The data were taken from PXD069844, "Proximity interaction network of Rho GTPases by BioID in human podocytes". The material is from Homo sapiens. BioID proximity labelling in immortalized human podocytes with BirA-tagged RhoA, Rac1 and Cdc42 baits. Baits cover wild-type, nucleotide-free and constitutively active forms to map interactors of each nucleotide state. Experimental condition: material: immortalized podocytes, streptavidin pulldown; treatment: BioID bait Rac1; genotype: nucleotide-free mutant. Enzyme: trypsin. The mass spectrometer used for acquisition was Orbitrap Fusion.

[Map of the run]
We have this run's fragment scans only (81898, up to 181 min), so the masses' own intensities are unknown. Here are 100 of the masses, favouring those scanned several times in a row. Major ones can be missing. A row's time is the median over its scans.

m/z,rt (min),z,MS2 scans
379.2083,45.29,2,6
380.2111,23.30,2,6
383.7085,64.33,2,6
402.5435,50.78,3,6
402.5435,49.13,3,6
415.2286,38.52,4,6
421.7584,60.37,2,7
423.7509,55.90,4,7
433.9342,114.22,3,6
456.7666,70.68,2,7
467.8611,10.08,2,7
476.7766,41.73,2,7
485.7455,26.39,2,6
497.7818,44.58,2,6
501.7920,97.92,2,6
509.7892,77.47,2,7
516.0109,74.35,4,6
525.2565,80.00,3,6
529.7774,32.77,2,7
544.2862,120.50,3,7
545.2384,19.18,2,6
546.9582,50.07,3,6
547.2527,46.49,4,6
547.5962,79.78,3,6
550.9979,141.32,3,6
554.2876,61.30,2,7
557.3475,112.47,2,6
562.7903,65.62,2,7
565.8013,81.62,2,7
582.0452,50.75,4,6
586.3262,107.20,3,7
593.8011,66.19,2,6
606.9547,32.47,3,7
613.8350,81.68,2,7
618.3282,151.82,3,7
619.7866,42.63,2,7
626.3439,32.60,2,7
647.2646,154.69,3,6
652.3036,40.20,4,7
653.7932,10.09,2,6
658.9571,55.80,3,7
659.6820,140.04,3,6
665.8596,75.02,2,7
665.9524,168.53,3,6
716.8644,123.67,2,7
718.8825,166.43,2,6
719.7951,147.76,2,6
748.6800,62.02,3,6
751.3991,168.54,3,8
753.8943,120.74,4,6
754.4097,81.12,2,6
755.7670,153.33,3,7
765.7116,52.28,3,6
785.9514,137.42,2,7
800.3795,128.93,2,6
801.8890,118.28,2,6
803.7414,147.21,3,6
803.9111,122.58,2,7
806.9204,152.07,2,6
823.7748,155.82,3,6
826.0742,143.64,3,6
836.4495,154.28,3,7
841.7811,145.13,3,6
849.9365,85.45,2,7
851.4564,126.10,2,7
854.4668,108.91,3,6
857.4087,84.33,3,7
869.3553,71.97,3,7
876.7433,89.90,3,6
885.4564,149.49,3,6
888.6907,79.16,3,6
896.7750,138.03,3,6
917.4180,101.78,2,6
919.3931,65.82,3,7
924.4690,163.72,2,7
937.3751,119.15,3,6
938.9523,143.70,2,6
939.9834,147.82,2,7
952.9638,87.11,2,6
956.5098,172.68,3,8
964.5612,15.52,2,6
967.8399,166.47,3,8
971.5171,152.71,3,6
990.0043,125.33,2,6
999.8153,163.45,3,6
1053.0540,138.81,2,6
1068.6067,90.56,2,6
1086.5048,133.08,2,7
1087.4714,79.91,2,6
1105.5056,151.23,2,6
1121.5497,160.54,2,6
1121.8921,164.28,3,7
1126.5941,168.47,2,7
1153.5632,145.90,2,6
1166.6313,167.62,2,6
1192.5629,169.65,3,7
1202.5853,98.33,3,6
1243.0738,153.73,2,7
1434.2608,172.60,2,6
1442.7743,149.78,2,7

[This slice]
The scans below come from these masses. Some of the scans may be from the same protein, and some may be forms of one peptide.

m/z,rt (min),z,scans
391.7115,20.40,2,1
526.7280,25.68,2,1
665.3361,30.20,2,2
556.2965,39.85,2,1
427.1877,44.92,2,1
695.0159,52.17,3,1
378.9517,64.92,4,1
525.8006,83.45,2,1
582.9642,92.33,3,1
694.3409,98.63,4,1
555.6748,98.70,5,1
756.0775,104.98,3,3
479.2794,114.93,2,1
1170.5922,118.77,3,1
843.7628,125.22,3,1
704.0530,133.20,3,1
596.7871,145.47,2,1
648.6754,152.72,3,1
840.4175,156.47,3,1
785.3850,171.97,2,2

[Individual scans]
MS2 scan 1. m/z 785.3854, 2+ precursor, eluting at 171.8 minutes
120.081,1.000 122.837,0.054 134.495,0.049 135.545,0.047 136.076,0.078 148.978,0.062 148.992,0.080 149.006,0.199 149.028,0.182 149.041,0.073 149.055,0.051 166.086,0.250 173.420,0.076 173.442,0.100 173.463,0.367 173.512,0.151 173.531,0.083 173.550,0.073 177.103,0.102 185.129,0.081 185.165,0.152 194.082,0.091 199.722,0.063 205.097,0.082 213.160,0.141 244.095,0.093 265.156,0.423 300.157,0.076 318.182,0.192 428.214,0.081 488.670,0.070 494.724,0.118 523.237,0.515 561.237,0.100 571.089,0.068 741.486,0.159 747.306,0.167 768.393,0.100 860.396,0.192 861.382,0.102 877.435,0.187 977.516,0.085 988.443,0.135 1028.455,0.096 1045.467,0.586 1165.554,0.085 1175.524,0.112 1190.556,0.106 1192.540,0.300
Annotated peaks:
- 166.086: y_1 +F
- 265.156: y_2 +V
- 185.129: b_2 +LA
- 300.157: b_3 +D
- 428.214: b_4 +Q
- 747.306: b_7 +C[Carboxymethyl]TG
- 860.396: b_8 +L
- 988.443: b_9 +Q
- 1045.467: b_10 +G
- 1192.540: b_11 +F
- 1028.455: b_10-NH3
- 1175.524: b_11-NH3
- 177.103: int(GF-CO)
- 185.165: int(LV-CO)
- 205.097: int(GF)
- 213.160: int(LV)
- 244.095: int(DQ)
- 318.182: int(GFL)
- 120.081: immonium F
Call: LADQC[Carboxymethyl]TGLQGFLVF, probability 99%
From: Tubulin alpha-1A chain (TUBA1A, Q71U36) (or a close relative)

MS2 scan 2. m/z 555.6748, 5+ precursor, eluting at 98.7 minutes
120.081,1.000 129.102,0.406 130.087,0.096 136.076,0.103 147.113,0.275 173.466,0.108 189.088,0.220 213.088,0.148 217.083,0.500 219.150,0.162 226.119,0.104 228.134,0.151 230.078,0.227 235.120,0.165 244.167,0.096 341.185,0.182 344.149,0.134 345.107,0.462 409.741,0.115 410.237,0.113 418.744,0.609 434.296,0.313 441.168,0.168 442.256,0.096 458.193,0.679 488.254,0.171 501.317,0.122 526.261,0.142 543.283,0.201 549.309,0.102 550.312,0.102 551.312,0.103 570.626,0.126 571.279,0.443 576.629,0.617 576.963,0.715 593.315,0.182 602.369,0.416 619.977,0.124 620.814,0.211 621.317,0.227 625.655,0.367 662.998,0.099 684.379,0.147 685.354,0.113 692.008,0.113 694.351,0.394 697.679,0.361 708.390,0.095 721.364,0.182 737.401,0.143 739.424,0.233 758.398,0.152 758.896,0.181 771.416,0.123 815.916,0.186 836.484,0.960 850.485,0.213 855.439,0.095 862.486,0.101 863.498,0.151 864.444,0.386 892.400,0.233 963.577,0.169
Annotated peaks:
- 147.113: y_1 +K
- 244.167: y_2 +P
- 501.317: y_4 +TR
- 602.369: y_5 +T
- 739.424: y_6 +H
- 836.484: y_7 +P
- 418.744: y_7^2
- 620.814: y_11^2
- 758.398: y_13^2 +KF
- 815.916: y_14^2 +D
- 864.444: y_15^2 +P
- 576.629: y_15^3
- 625.655: y_16^3 +F
- 697.679: y_18^3 +SE
- 228.134: b_2 +IN
- 458.193: b_4 +DD
- 571.279: b_5 +L
- 694.351: b_12^2
- 129.102: y_1-H2O
- 130.087: y_1-NH3
- 409.741: y_7-H2O^2
- 410.237: y_7-NH3^2
- 855.439: y_15-H2O^2
- 441.168: b_4-NH3
- 685.354: b_12-H2O^2
- 543.283: a_5
- 189.088: int(SE-CO)
- 213.088: int(PD)
- 217.083: int(SE)
- 230.078: int(ND)
- 235.120: int(PH)
- 341.185: int(PDK)
- 344.149: int(DDL)
- 345.107: int(NDD)
- 488.254: int(FPDK)
- 120.081: immonium F
- 576.963: y_15^3 isotope
- 621.317: y_11^2 isotope
- 758.896: y_13^2 isotope
Call: INDDLISEFPDKFGSC[Carboxymethyl]VPHTTRPK, probability 99%
From: Disks large homolog 1 (DLG1, Q12959) (or a close relative)

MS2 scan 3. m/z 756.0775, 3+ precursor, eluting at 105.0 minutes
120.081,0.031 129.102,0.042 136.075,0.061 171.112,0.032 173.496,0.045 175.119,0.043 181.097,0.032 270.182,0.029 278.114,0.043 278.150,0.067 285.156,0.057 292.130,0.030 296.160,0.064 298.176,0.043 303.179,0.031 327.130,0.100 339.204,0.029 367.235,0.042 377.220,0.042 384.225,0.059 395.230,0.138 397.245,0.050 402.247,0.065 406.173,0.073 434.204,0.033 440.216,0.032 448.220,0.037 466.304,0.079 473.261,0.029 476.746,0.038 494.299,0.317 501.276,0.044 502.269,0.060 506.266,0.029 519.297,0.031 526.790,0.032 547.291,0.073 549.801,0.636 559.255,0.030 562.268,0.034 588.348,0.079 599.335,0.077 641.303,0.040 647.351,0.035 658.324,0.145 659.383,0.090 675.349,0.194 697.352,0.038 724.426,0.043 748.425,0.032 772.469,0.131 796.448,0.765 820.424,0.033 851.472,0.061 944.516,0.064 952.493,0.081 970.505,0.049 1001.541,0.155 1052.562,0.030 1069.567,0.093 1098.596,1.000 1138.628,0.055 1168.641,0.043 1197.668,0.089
Annotated peaks:
- 175.119: y_1 +R
- 303.179: y_2 +Q
- 402.247: y_3 +V
- 588.348: y_4 +K[Carboxymethyl]
- 659.383: y_5 +A
- 772.469: y_6 +L
- 944.516: y_8 +GD
- 1001.541: y_9 +G
- 501.276: y_9^2
- 1098.596: y_10 +P
- 549.801: y_10^2
- 1197.668: y_11 +V
- 599.335: y_11^2
- 796.448: y_15^2
- 270.182: b_3 +VGI
- 384.225: b_4 +N
- 547.291: b_5 +Y
- 675.349: b_6 +Q
- 970.505: b_9 +PPT
- 1069.567: b_10 +V
- 1168.641: b_11 +V
- 851.472: y_16-H2O^2
- 658.324: b_6-NH3
- 952.493: b_9-H2O
- 129.102: a_2
- 519.297: a_5
- 647.351: a_6
- 171.112: int(GI)
- 278.114: int(NY)
- 278.150: int(PPT-H2O)
- 285.156: int(GIN)
- 292.130: int(YQ)
- 296.160: int(PPT)
- 298.176: int(PTV)
- 327.130: int(PGGD)
- 395.230: int(PPTV)
- 397.245: int(PTVV)
- 406.173: int(NYQ)
- 440.216: int(PGGDL)
- 448.220: int(GINY)
- 494.299: int(PPTVV)
- 136.075: immonium Y
Call: VGINYQPPTVVPGGDLAK[Carboxymethyl]VQR, probability 75%; or another sequence or form, probability 25%
From: Tubulin alpha-1A chain (TUBA1A, Q71U36) (or a close relative), if the peptide is right

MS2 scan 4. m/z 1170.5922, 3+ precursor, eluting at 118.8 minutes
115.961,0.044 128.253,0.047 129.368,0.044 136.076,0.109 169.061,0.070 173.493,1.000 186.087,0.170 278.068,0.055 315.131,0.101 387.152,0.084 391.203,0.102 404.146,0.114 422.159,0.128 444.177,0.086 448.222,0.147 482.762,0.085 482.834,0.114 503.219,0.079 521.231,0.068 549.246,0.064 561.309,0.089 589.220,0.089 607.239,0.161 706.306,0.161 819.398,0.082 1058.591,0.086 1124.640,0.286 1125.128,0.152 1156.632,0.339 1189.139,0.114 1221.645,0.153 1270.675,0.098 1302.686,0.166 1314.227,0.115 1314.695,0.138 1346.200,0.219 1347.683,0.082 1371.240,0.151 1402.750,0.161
Annotated peaks:
- 391.203: y_3 +PM[Oxidation]K
- 448.222: y_4 +G
- 561.309: y_5 +L
- 1156.632: y_20^2
- 1302.686: y_22^2 +YE
- 1346.200: y_23^2 +S
- 1402.750: y_24^2 +L
- 186.087: b_2 +GQ
- 315.131: b_3 +E
- 444.177: b_4 +E
- 607.239: b_5 +Y
- 706.306: b_6 +V
- 819.398: b_7 +L
- 169.061: b_2-NH3
- 387.152: int(QEE)
- 404.146: int(EEY-H2O)
- 422.159: int(EEY)
- 136.076: immonium Y
Call: GQEEYVLSYEPVNQQEVNYTRPVIILGPM[Oxidation]K, probability 90%
From: Disks large homolog 1 (DLG1, Q12959)

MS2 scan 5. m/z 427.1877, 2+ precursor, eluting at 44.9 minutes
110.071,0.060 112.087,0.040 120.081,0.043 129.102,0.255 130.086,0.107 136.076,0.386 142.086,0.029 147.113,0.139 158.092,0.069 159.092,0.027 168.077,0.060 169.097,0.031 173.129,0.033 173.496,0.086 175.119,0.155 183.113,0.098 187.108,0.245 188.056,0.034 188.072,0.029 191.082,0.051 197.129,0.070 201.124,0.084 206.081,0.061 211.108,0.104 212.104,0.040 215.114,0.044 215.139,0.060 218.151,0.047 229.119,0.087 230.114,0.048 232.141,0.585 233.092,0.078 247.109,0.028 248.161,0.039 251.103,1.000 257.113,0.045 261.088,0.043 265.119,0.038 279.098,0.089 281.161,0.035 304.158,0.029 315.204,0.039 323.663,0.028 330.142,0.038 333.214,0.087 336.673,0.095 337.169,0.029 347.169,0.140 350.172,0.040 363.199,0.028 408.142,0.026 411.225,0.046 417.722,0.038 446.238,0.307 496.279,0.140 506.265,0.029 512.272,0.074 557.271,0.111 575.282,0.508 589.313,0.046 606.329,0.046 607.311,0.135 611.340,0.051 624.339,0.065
Annotated peaks:
- 175.119: y_1 +R
- 232.141: y_2 +G
- 347.169: y_3 +D
- 446.238: y_4 +V
- 575.282: y_5 +E
- 279.098: b_2 +DY
- 408.142: b_3 +E
- 158.092: y_1-NH3
- 215.114: y_2-NH3
- 330.142: y_3-NH3
- 557.271: y_5-H2O
- 261.088: b_2-H2O
- 251.103: a_2
- 201.124: int(EV-CO)
- 211.108: int(EV-H2O)
- 229.119: int(EV)
- 112.087: immonium R-NH3
- 136.076: immonium Y
Call: DYEVDGR, probability 99%
From: Disks large homolog 1 (DLG1, Q12959) (or a close relative)

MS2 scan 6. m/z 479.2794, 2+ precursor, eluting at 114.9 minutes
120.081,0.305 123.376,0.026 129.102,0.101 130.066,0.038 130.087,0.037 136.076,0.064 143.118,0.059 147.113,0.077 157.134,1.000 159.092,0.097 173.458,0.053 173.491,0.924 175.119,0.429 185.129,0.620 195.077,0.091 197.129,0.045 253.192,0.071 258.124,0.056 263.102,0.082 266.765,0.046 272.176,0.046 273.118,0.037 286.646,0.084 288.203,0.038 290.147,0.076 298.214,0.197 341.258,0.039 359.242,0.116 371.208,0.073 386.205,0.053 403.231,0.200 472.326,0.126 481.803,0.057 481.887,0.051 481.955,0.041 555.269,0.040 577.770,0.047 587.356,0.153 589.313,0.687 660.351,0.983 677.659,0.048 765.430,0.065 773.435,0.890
Annotated peaks:
- 175.119: y_1 +R
- 290.147: y_2 +D
- 403.231: y_3 +L
- 589.313: y_4 +W
- 660.351: y_5 +A
- 773.435: y_6 +L
- 185.129: b_2 +AL
- 298.214: b_3 +L
- 273.118: y_2-NH3
- 386.205: y_3-NH3
- 286.646: y_4-NH3^2
- 765.430: b_7-H2O
- 157.134: a_2
- 258.124: int(AW)
- 371.208: int(LAW)
- 159.092: immonium W
Call: ALLAWLDR, probability 99%
From: Connector enhancer of kinase suppressor of ras 3 (CNKSR3, Q6P9H4) (or a close relative)

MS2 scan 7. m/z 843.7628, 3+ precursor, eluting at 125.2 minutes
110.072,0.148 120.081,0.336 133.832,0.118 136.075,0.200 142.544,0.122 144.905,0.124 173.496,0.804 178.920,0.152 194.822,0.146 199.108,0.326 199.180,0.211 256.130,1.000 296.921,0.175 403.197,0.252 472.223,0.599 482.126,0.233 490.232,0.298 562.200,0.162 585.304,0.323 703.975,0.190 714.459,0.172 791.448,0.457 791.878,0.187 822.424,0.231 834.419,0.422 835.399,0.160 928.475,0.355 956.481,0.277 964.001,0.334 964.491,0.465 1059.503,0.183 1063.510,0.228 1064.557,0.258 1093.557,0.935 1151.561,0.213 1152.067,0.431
Annotated peaks:
- 1093.557: y_10
- 928.475: y_18^2
- 964.001: y_19^2 +A
- 199.108: b_2 +[Formyl]-GL
- 256.130: b_3 +G
- 403.197: b_4 +F
- 490.232: b_5 +S
- 472.223: b_5-H2O
- 585.304: b_6-H2O
- 110.072: immonium H
- 120.081: immonium F
- 136.075: immonium Y
Call: [Formyl]-GLGFSIAGGVGNQHIPGDNSIYVTK, probability 40%; or another sequence or form, probability 60%
From: Disks large homolog 1 (DLG1, Q12959) (or a close relative), if the peptide is right

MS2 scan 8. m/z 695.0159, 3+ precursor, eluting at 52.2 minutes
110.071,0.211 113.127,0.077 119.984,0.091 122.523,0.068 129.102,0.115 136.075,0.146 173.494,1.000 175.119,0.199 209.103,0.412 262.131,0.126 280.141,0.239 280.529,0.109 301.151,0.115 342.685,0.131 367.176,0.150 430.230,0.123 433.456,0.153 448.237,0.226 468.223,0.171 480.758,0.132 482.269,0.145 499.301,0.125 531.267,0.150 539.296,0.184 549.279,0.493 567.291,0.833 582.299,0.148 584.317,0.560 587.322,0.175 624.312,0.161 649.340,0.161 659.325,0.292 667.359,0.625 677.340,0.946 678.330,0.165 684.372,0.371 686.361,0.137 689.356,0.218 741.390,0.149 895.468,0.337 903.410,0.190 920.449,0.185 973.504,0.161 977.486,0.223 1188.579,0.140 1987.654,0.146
Annotated peaks:
- 175.119: y_1 +R
- 587.322: y_5
- 684.372: y_6 +P
- 342.685: y_6^2
- 741.390: y_7 +G
- 895.468: y_9 +PG
- 448.237: y_9^2
- 582.299: y_13^2
- 920.449: b_9
- 977.486: b_10 +G
- 1188.579: b_13 +PGG
Call: SPARPQPGEGPGGPGGPPEVSR, probability 90%
From: Pleckstrin homology domain-containing family A member 4 (PLEKHA4, Q9H4M7)

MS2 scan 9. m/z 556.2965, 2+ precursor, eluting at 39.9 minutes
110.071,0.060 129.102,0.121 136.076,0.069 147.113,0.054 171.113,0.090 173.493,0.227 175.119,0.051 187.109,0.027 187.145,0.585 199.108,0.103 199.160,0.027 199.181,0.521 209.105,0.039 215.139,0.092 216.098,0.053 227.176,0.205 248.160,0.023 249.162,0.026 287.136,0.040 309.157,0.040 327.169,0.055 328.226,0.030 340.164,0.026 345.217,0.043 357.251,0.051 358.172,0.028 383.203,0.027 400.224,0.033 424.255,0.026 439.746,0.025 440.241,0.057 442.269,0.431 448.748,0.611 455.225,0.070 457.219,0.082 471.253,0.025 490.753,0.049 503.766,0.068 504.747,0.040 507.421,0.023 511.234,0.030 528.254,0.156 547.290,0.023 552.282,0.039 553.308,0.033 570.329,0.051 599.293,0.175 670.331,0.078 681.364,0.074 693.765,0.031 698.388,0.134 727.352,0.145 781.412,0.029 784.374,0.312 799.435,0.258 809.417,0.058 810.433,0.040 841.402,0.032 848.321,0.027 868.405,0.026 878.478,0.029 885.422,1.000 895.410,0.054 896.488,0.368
Annotated peaks:
- 175.119: y_1 +R
- 457.219: y_4 +QD[Dehydrated]G
- 528.254: y_5 +A
- 599.293: y_6 +A
- 670.331: y_7 +A
- 727.352: y_8 +G
- 784.374: y_9 +G
- 885.422: y_10 +T
- 227.176: b_2 +II
- 328.226: b_3 +T
- 442.269: b_5 +GG
- 511.234: y_5-NH3
- 490.753: y_11-H2O^2
- 424.255: b_5-H2O
- 199.181: a_2
- 547.290: precursor-H2O^2
- 187.145: int(IT-CO)
- 215.139: int(IT)
- 216.098: int(TGG)
- 287.136: int(TGGA)
Call: IITGGAAAQD[Dehydrated]GR, probability 85%; or another sequence or form, probability 15%
From: Disks large homolog 1 (DLG1, Q12959)

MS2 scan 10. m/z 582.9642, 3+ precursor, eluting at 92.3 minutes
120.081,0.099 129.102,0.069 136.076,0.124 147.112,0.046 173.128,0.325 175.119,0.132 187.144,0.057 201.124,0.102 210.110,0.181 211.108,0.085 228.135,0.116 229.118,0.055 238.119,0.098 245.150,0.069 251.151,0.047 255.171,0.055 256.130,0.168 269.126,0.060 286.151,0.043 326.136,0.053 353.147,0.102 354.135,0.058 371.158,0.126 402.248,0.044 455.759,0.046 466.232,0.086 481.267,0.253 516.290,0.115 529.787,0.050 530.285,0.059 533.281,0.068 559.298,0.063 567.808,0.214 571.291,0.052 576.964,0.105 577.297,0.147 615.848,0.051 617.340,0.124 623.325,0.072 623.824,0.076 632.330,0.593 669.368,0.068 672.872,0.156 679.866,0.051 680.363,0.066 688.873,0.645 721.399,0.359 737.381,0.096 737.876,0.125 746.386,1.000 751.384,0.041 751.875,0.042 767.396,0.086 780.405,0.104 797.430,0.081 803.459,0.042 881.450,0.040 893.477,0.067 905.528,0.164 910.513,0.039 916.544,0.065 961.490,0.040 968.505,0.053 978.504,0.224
Annotated peaks:
- 175.119: y_1 +R
- 402.248: y_3 +LN
- 516.290: y_4 +N
- 617.340: y_5 +T
- 780.405: y_6 +Y
- 881.450: y_7 +T
- 978.504: y_8 +P
- 567.808: y_9^2 +R
- 632.330: y_10^2 +E
- 688.873: y_11^2 +I
- 746.386: y_12^2 +D
- 256.130: b_2 +[Formyl]-NL
- 371.158: b_3 +D
- 961.490: y_8-NH3
- 559.298: y_9-NH3^2
- 623.325: y_10-H2O^2
- 679.866: y_11-H2O^2
- 680.363: y_11-NH3^2
- 737.381: y_12-H2O^2
- 737.876: y_12-NH3^2
- 238.119: b_2-H2O
- 353.147: b_3-H2O
- 354.135: b_3-NH3
- 466.232: b_4-H2O
- 751.384: b_6-H2O
- 228.135: a_2
- 576.964: precursor-H2O^3
- 577.297: precursor-NH3^3
- 201.124: int(LD-CO)
- 229.118: int(LD)
- 286.151: int(ER)
- 136.076: immonium Y
- 623.824: y_10-H2O^2 isotope
Call: [Formyl]-NLDIERPTYTNLNR, probability 75%; or another sequence or form, probability 25%
From: Tubulin alpha-1A chain (TUBA1A, Q71U36) (or a close relative), if the peptide is right

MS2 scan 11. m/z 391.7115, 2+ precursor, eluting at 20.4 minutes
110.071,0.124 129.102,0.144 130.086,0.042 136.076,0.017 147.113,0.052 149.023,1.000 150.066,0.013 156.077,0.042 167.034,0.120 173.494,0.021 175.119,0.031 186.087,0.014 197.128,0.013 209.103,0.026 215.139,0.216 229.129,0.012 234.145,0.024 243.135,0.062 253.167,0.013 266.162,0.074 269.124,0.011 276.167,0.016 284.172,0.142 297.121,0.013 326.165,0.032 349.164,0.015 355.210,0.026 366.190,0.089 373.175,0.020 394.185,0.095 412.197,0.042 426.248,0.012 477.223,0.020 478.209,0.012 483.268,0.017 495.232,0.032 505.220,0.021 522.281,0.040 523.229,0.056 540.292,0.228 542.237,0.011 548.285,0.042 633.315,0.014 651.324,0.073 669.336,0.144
Annotated peaks:
- 147.113: y_1 +K
- 284.172: y_2 +H
- 355.210: y_3 +A
- 426.248: y_4 +A
- 483.268: y_5 +G
- 540.292: y_6 +G
- 669.336: y_7 +E
- 243.135: b_2 +IE
- 129.102: y_1-H2O
- 130.086: y_1-NH3
- 266.162: y_2-H2O
- 651.324: y_7-H2O
- 326.165: y_7-H2O^2
- 215.139: a_2
- 186.087: int(GGA)
- 110.071: immonium H
Call: IEGGAAHK, probability 99%
From: Disks large homolog 1 (DLG1, Q12959) (or a close relative)

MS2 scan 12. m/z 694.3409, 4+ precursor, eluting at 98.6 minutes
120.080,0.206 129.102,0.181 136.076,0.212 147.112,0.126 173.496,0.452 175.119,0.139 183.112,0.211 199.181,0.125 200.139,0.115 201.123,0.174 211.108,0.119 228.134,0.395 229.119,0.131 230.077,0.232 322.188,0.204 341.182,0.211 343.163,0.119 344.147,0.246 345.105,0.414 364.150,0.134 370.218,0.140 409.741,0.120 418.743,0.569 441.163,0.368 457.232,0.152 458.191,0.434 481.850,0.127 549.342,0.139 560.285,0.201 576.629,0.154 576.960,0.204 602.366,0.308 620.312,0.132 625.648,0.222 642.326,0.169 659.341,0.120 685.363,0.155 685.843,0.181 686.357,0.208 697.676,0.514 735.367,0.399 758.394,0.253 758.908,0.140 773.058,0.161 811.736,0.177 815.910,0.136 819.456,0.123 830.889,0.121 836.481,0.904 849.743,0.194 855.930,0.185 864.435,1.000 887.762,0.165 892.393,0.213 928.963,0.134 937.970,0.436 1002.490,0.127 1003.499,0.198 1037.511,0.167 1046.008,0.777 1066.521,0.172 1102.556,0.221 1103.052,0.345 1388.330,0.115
The same neutral mass as scan 2, in a different charge state and at about the same time. The peaks in common include scan 2's y_7, y_7^2, y_13^2, y_14^2, y_15^2, y_15^3, y_16^3 and y_18^3.
Annotated peaks:
- 147.112: y_1 +K
- 602.366: y_5
- 370.218: y_6^2 +H
- 836.481: y_7 +P
- 418.743: y_7^2
- 758.394: y_13^2
- 815.910: y_14^2 +D
- 864.435: y_15^2 +P
- 576.629: y_15^3
- 937.970: y_16^2 +F
- 625.648: y_16^3
- 1002.490: y_17^2 +E
- 1046.008: y_18^2 +S
- 697.676: y_18^3
- 1102.556: y_19^2 +I
- 735.367: y_19^3
- 773.058: y_20^3 +L
- 849.743: y_22^3 +DD
- 887.762: y_23^3 +N
- 228.134: b_2 +IN
- 343.163: b_3 +D
- 458.191: b_4 +D
- 129.102: y_1-H2O
- 819.456: y_7-NH3
- 409.741: y_7-H2O^2
- 855.930: y_15-NH3^2
- 928.963: y_16-H2O^2
- 211.108: b_2-NH3
- 441.163: b_4-NH3
- 200.139: a_2
- 183.112: int(IS-H2O)
- 201.123: int(IS)
- 229.119: int(DL)
- 230.077: int(ND)
- 341.182: int(PDK)
- 344.147: int(DDL)
- 345.105: int(NDD)
- 364.150: int(SEF)
- 457.232: int(DDLI)
- 120.080: immonium F
- 576.960: y_15^3 isotope
- 1103.052: y_19^2 isotope
Call: INDDLISEFPDKFGSC[Carboxymethyl]VPHTTRPK, probability 99%
From: Disks large homolog 1 (DLG1, Q12959) (or a close relative)

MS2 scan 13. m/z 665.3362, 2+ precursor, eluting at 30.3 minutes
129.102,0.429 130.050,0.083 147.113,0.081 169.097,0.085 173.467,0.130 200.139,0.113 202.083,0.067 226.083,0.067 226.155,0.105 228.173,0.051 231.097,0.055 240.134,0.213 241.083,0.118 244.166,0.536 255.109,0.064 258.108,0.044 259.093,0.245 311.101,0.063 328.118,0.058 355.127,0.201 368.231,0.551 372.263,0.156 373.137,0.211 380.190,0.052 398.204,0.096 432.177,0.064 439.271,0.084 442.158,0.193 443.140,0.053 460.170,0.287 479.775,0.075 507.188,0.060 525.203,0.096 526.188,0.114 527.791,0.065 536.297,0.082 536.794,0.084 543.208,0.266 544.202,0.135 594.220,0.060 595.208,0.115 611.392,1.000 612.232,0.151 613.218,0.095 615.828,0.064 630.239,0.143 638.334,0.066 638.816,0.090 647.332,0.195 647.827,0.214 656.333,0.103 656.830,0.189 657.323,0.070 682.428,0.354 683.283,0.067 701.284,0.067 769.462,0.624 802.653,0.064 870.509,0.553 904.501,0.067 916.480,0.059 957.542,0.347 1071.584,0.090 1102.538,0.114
Annotated peaks: no ion series assigned
Call: none found

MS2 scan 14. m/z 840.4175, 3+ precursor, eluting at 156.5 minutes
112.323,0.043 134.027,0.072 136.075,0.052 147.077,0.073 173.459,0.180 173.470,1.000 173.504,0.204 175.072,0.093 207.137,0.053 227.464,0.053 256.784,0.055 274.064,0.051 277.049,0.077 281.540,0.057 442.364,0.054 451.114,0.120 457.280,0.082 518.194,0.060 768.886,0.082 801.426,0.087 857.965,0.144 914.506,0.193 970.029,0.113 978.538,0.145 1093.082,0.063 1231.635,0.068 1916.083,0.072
Annotated peaks:
- 1231.635: y_10
- 801.426: y_14^2
- 857.965: y_15^2 +L
- 914.506: y_16^2 +I
- 978.538: y_17^2 +Q
- 175.072: b_2 +SS
- 451.114: b_4 +C[Carboxymethyl]D
- 970.029: y_17-NH3^2
- 147.077: a_2
- 518.194: int(C[Carboxymethyl]DLQ)
Call: SSC[Carboxymethyl]DLQILDAAIVEKIEEEVEK, probability 90%
From: 5'-3' exoribonuclease 1 (XRN1, Q8IZH2)

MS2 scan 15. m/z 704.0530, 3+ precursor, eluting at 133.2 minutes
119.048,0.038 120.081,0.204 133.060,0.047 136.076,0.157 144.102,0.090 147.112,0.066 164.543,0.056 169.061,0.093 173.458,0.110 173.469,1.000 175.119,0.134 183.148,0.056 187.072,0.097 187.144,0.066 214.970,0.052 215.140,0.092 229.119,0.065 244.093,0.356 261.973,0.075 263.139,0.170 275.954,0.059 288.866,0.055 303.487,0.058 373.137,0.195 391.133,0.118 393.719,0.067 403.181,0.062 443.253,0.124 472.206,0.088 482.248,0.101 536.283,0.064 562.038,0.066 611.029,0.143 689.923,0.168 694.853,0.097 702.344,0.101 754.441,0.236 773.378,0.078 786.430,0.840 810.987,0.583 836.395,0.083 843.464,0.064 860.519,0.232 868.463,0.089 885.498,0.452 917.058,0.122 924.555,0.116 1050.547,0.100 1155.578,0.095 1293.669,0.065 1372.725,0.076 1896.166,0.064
Annotated peaks:
- 175.119: y_1 +R
- 689.923: y_12^2
- 754.441: y_13^2 +E
- 810.987: y_14^2 +L
- 860.519: y_15^2 +V
- 924.555: y_16^2 +Q
- 391.133: b_3 +TC[Carboxymethyl]Q
- 482.248: int(NRPN)
Call: TC[Carboxymethyl]QVLEALNVLVNRPNIR, probability 90%
From: Ubiquitin/ISG15-conjugating enzyme E2 L6 (UBE2L6, O14933)

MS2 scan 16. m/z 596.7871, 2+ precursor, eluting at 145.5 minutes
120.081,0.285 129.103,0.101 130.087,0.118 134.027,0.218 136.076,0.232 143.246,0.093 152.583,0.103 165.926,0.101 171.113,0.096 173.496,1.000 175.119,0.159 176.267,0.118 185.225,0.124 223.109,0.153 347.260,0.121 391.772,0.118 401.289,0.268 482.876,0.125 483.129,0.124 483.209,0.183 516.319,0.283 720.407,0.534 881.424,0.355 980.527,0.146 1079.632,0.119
Annotated peaks:
- 175.119: y_1 +R
- 401.289: y_3 +LL
- 516.319: y_4 +D
- 720.407: y_6 +GF
- 881.424: y_7 +C[Carboxymethyl]
- 120.081: immonium F
Call: [Gln->pyro-Glu]-QTVC[Carboxymethyl]GFDLLR, probability 99%
From: Inositol hexakisphosphate and diphosphoinositol-pentakisphosphate kinase 2 (PPIP5K2, O43314) (or a close relative)

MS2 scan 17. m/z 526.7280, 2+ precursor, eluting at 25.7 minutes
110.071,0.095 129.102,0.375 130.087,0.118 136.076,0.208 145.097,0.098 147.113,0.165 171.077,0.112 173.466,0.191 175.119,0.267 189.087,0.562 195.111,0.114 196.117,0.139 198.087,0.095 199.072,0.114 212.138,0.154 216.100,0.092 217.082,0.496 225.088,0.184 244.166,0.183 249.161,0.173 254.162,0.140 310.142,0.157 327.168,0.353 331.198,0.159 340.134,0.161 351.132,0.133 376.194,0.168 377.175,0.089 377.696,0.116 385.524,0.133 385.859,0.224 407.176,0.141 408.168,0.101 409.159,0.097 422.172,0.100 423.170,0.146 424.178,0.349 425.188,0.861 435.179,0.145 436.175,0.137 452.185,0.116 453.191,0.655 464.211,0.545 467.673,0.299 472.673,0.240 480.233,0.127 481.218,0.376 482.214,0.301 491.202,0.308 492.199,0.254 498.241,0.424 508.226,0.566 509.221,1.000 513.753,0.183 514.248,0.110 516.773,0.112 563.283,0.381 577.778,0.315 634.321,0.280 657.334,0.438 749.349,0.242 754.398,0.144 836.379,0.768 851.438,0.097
Annotated peaks:
- 175.119: y_1 +R
- 377.175: y_3 +SD
- 464.211: y_4 +S
- 563.283: y_5 +V
- 634.321: y_6 +A
- 749.349: y_7 +D
- 836.379: y_8 +S
- 217.082: b_2 +SE
- 199.072: b_2-H2O
- 189.087: a_2
Call: SESDAVSSDR, probability 99%
From: E3 ubiquitin-protein ligase XIAP (XIAP, P98170)

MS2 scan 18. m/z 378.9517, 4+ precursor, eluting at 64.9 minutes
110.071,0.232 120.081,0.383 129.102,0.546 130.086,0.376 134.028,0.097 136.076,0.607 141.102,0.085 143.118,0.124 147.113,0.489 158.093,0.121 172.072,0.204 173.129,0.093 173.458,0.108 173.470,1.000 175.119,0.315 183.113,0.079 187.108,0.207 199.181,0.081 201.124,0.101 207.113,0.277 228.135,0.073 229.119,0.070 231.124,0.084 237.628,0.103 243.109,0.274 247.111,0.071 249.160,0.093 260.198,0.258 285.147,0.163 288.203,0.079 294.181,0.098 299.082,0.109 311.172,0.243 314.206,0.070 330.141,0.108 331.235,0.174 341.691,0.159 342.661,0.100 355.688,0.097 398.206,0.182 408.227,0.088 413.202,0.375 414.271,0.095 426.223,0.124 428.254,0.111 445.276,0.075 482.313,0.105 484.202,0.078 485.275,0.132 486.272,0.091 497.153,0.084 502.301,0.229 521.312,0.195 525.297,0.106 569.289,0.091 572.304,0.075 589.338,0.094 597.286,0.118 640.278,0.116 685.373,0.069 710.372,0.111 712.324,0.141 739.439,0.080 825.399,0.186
Annotated peaks:
- 147.113: y_1 +K
- 260.198: y_2 +I
- 331.235: y_3 +A
- 445.276: y_4 +N
- 502.301: y_5 +G
- 589.338: y_6 +S
- 484.202: b_4
- 597.286: b_5 +I
- 710.372: b_6 +L
- 355.688: b_6^2
- 825.399: b_7 +D
- 413.202: b_7^2
- 129.102: y_1-H2O
- 130.086: y_1-NH3
- 314.206: y_3-NH3
- 428.254: y_4-NH3
- 485.275: y_5-NH3
- 572.304: y_6-NH3
- 569.289: a_5
- 243.109: int(GNA)
- 330.141: int(SGNA)
- 110.071: immonium H
Call: GKHC[Carboxymethyl]ILDVSGNAIK, probability 99%
From: Disks large homolog 1 (DLG1, Q12959) (or a close relative)

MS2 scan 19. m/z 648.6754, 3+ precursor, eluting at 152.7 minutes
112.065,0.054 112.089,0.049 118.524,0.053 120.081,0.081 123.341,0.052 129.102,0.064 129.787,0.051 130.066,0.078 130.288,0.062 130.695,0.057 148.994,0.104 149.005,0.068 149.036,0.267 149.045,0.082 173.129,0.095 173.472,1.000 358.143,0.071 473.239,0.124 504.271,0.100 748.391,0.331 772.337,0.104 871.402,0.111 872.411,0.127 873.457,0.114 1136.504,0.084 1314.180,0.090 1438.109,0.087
Annotated peaks:
- 504.271: y_4
- 748.391: y_6 +PF
- 772.337: b_6
- 871.402: b_7 +V
- 129.102: y_1-H2O
- 130.066: y_2-NH3^2
- 473.239: int(PFID)
- 120.081: immonium F
Call: QQEWEAVVLIPFIDEK, probability 90%
From: 5'-3' exoribonuclease 1 (XRN1, Q8IZH2)

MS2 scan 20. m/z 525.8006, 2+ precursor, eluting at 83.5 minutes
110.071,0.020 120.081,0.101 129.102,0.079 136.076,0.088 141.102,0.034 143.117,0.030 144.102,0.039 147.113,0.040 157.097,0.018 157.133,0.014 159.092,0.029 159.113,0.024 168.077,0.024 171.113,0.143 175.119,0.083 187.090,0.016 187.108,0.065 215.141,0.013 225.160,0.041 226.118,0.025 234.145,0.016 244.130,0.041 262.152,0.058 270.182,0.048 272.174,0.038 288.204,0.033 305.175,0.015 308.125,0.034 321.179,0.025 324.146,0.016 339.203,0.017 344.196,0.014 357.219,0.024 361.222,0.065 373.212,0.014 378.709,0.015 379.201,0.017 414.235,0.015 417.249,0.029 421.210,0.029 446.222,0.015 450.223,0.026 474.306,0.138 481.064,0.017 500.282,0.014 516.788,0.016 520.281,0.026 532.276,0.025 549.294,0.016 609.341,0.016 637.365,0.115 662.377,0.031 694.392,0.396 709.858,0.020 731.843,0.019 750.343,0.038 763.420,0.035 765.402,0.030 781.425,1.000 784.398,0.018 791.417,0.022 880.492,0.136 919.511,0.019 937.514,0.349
Annotated peaks:
- 175.119: y_1 +R
- 262.152: y_2 +S
- 361.222: y_3 +V
- 474.306: y_4 +L
- 637.365: y_5 +Y
- 694.392: y_6 +G
- 781.425: y_7 +S
- 880.492: y_8 +V
- 937.514: y_9 +G
- 171.113: b_2 +LG
- 270.182: b_3 +V
- 357.219: b_4 +S
- 414.235: b_5 +G
- 344.196: y_3-NH3
- 763.420: y_7-H2O
- 919.511: y_9-H2O
- 339.203: b_4-H2O
- 143.117: a_2
- 129.102: int(GV-CO)
- 157.097: int(GV)
- 159.113: int(VS-CO)
- 187.108: int(VS)
- 226.118: int(GVS-H2O)
- 244.130: int(GVS)
- 308.125: int(SGY)
- 421.210: int(SGYL)
- 136.076: immonium Y
Call: LGVSGYLVSR, probability 99%
From: 5'-3' exoribonuclease 1 (XRN1, Q8IZH2)

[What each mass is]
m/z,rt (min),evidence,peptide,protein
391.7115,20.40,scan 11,IEGGAAHK,DLG1 (or a close relative)
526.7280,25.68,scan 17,SESDAVSSDR,XIAP
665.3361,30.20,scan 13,not assigned,-
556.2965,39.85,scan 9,IITGGAAAQD[Dehydrated]GR,DLG1
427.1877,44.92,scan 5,DYEVDGR,DLG1 (or a close relative)
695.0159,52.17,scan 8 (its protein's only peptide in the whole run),SPARPQPGEGPGGPGGPPEVSR,PLEKHA4 (rests on one peptide)
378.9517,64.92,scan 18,GKHC[Carboxymethyl]ILDVSGNAIK,DLG1 (or a close relative)
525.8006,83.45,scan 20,LGVSGYLVSR,XRN1
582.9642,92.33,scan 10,[Formyl]-NLDIERPTYTNLNR (uncertain),"TUBA1A (or a close relative), if the peptide is right"
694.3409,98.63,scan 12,INDDLISEFPDKFGSC[Carboxymethyl]VPHTTRPK,DLG1 (or a close relative)
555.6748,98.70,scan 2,INDDLISEFPDKFGSC[Carboxymethyl]VPHTTRPK,DLG1 (or a close relative)
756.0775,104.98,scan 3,VGINYQPPTVVPGGDLAK[Carboxymethyl]VQR (uncertain),"TUBA1A (or a close relative), if the peptide is right"
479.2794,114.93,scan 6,ALLAWLDR,CNKSR3 (or a close relative)
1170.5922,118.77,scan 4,GQEEYVLSYEPVNQQEVNYTRPVIILGPM[Oxidation]K,DLG1
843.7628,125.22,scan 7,[Formyl]-GLGFSIAGGVGNQHIPGDNSIYVTK (only a guess),"DLG1 (or a close relative), if the peptide is right"
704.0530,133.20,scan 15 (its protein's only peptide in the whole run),TC[Carboxymethyl]QVLEALNVLVNRPNIR,UBE2L6 (rests on one peptide)
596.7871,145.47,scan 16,[Gln->pyro-Glu]-QTVC[Carboxymethyl]GFDLLR,PPIP5K2 (or a close relative)
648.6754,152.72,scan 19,QQEWEAVVLIPFIDEK,XRN1
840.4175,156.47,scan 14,SSC[Carboxymethyl]DLQILDAAIVEKIEEEVEK,XRN1
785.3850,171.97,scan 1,LADQC[Carboxymethyl]TGLQGFLVF,TUBA1A (or a close relative)

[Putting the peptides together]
- Scans 2, 4, 5, 9, 11, 12 and 18: 6 peptides of Disks large homolog 1 (DLG1, Q12959). These scans cover residues 258-269, 354-361, 695-724, 727-750, 752-758 and 803-816 of its 904 residues. 4 of the peptides could also come from a close relative. Scan 7 may belong here too.
- Scans 14, 19 and 20: 3 peptides of 5'-3' exoribonuclease 1 (XRN1, Q8IZH2). These scans cover residues 557-572, 921-930 and 1045-1066 of its 1706 residues.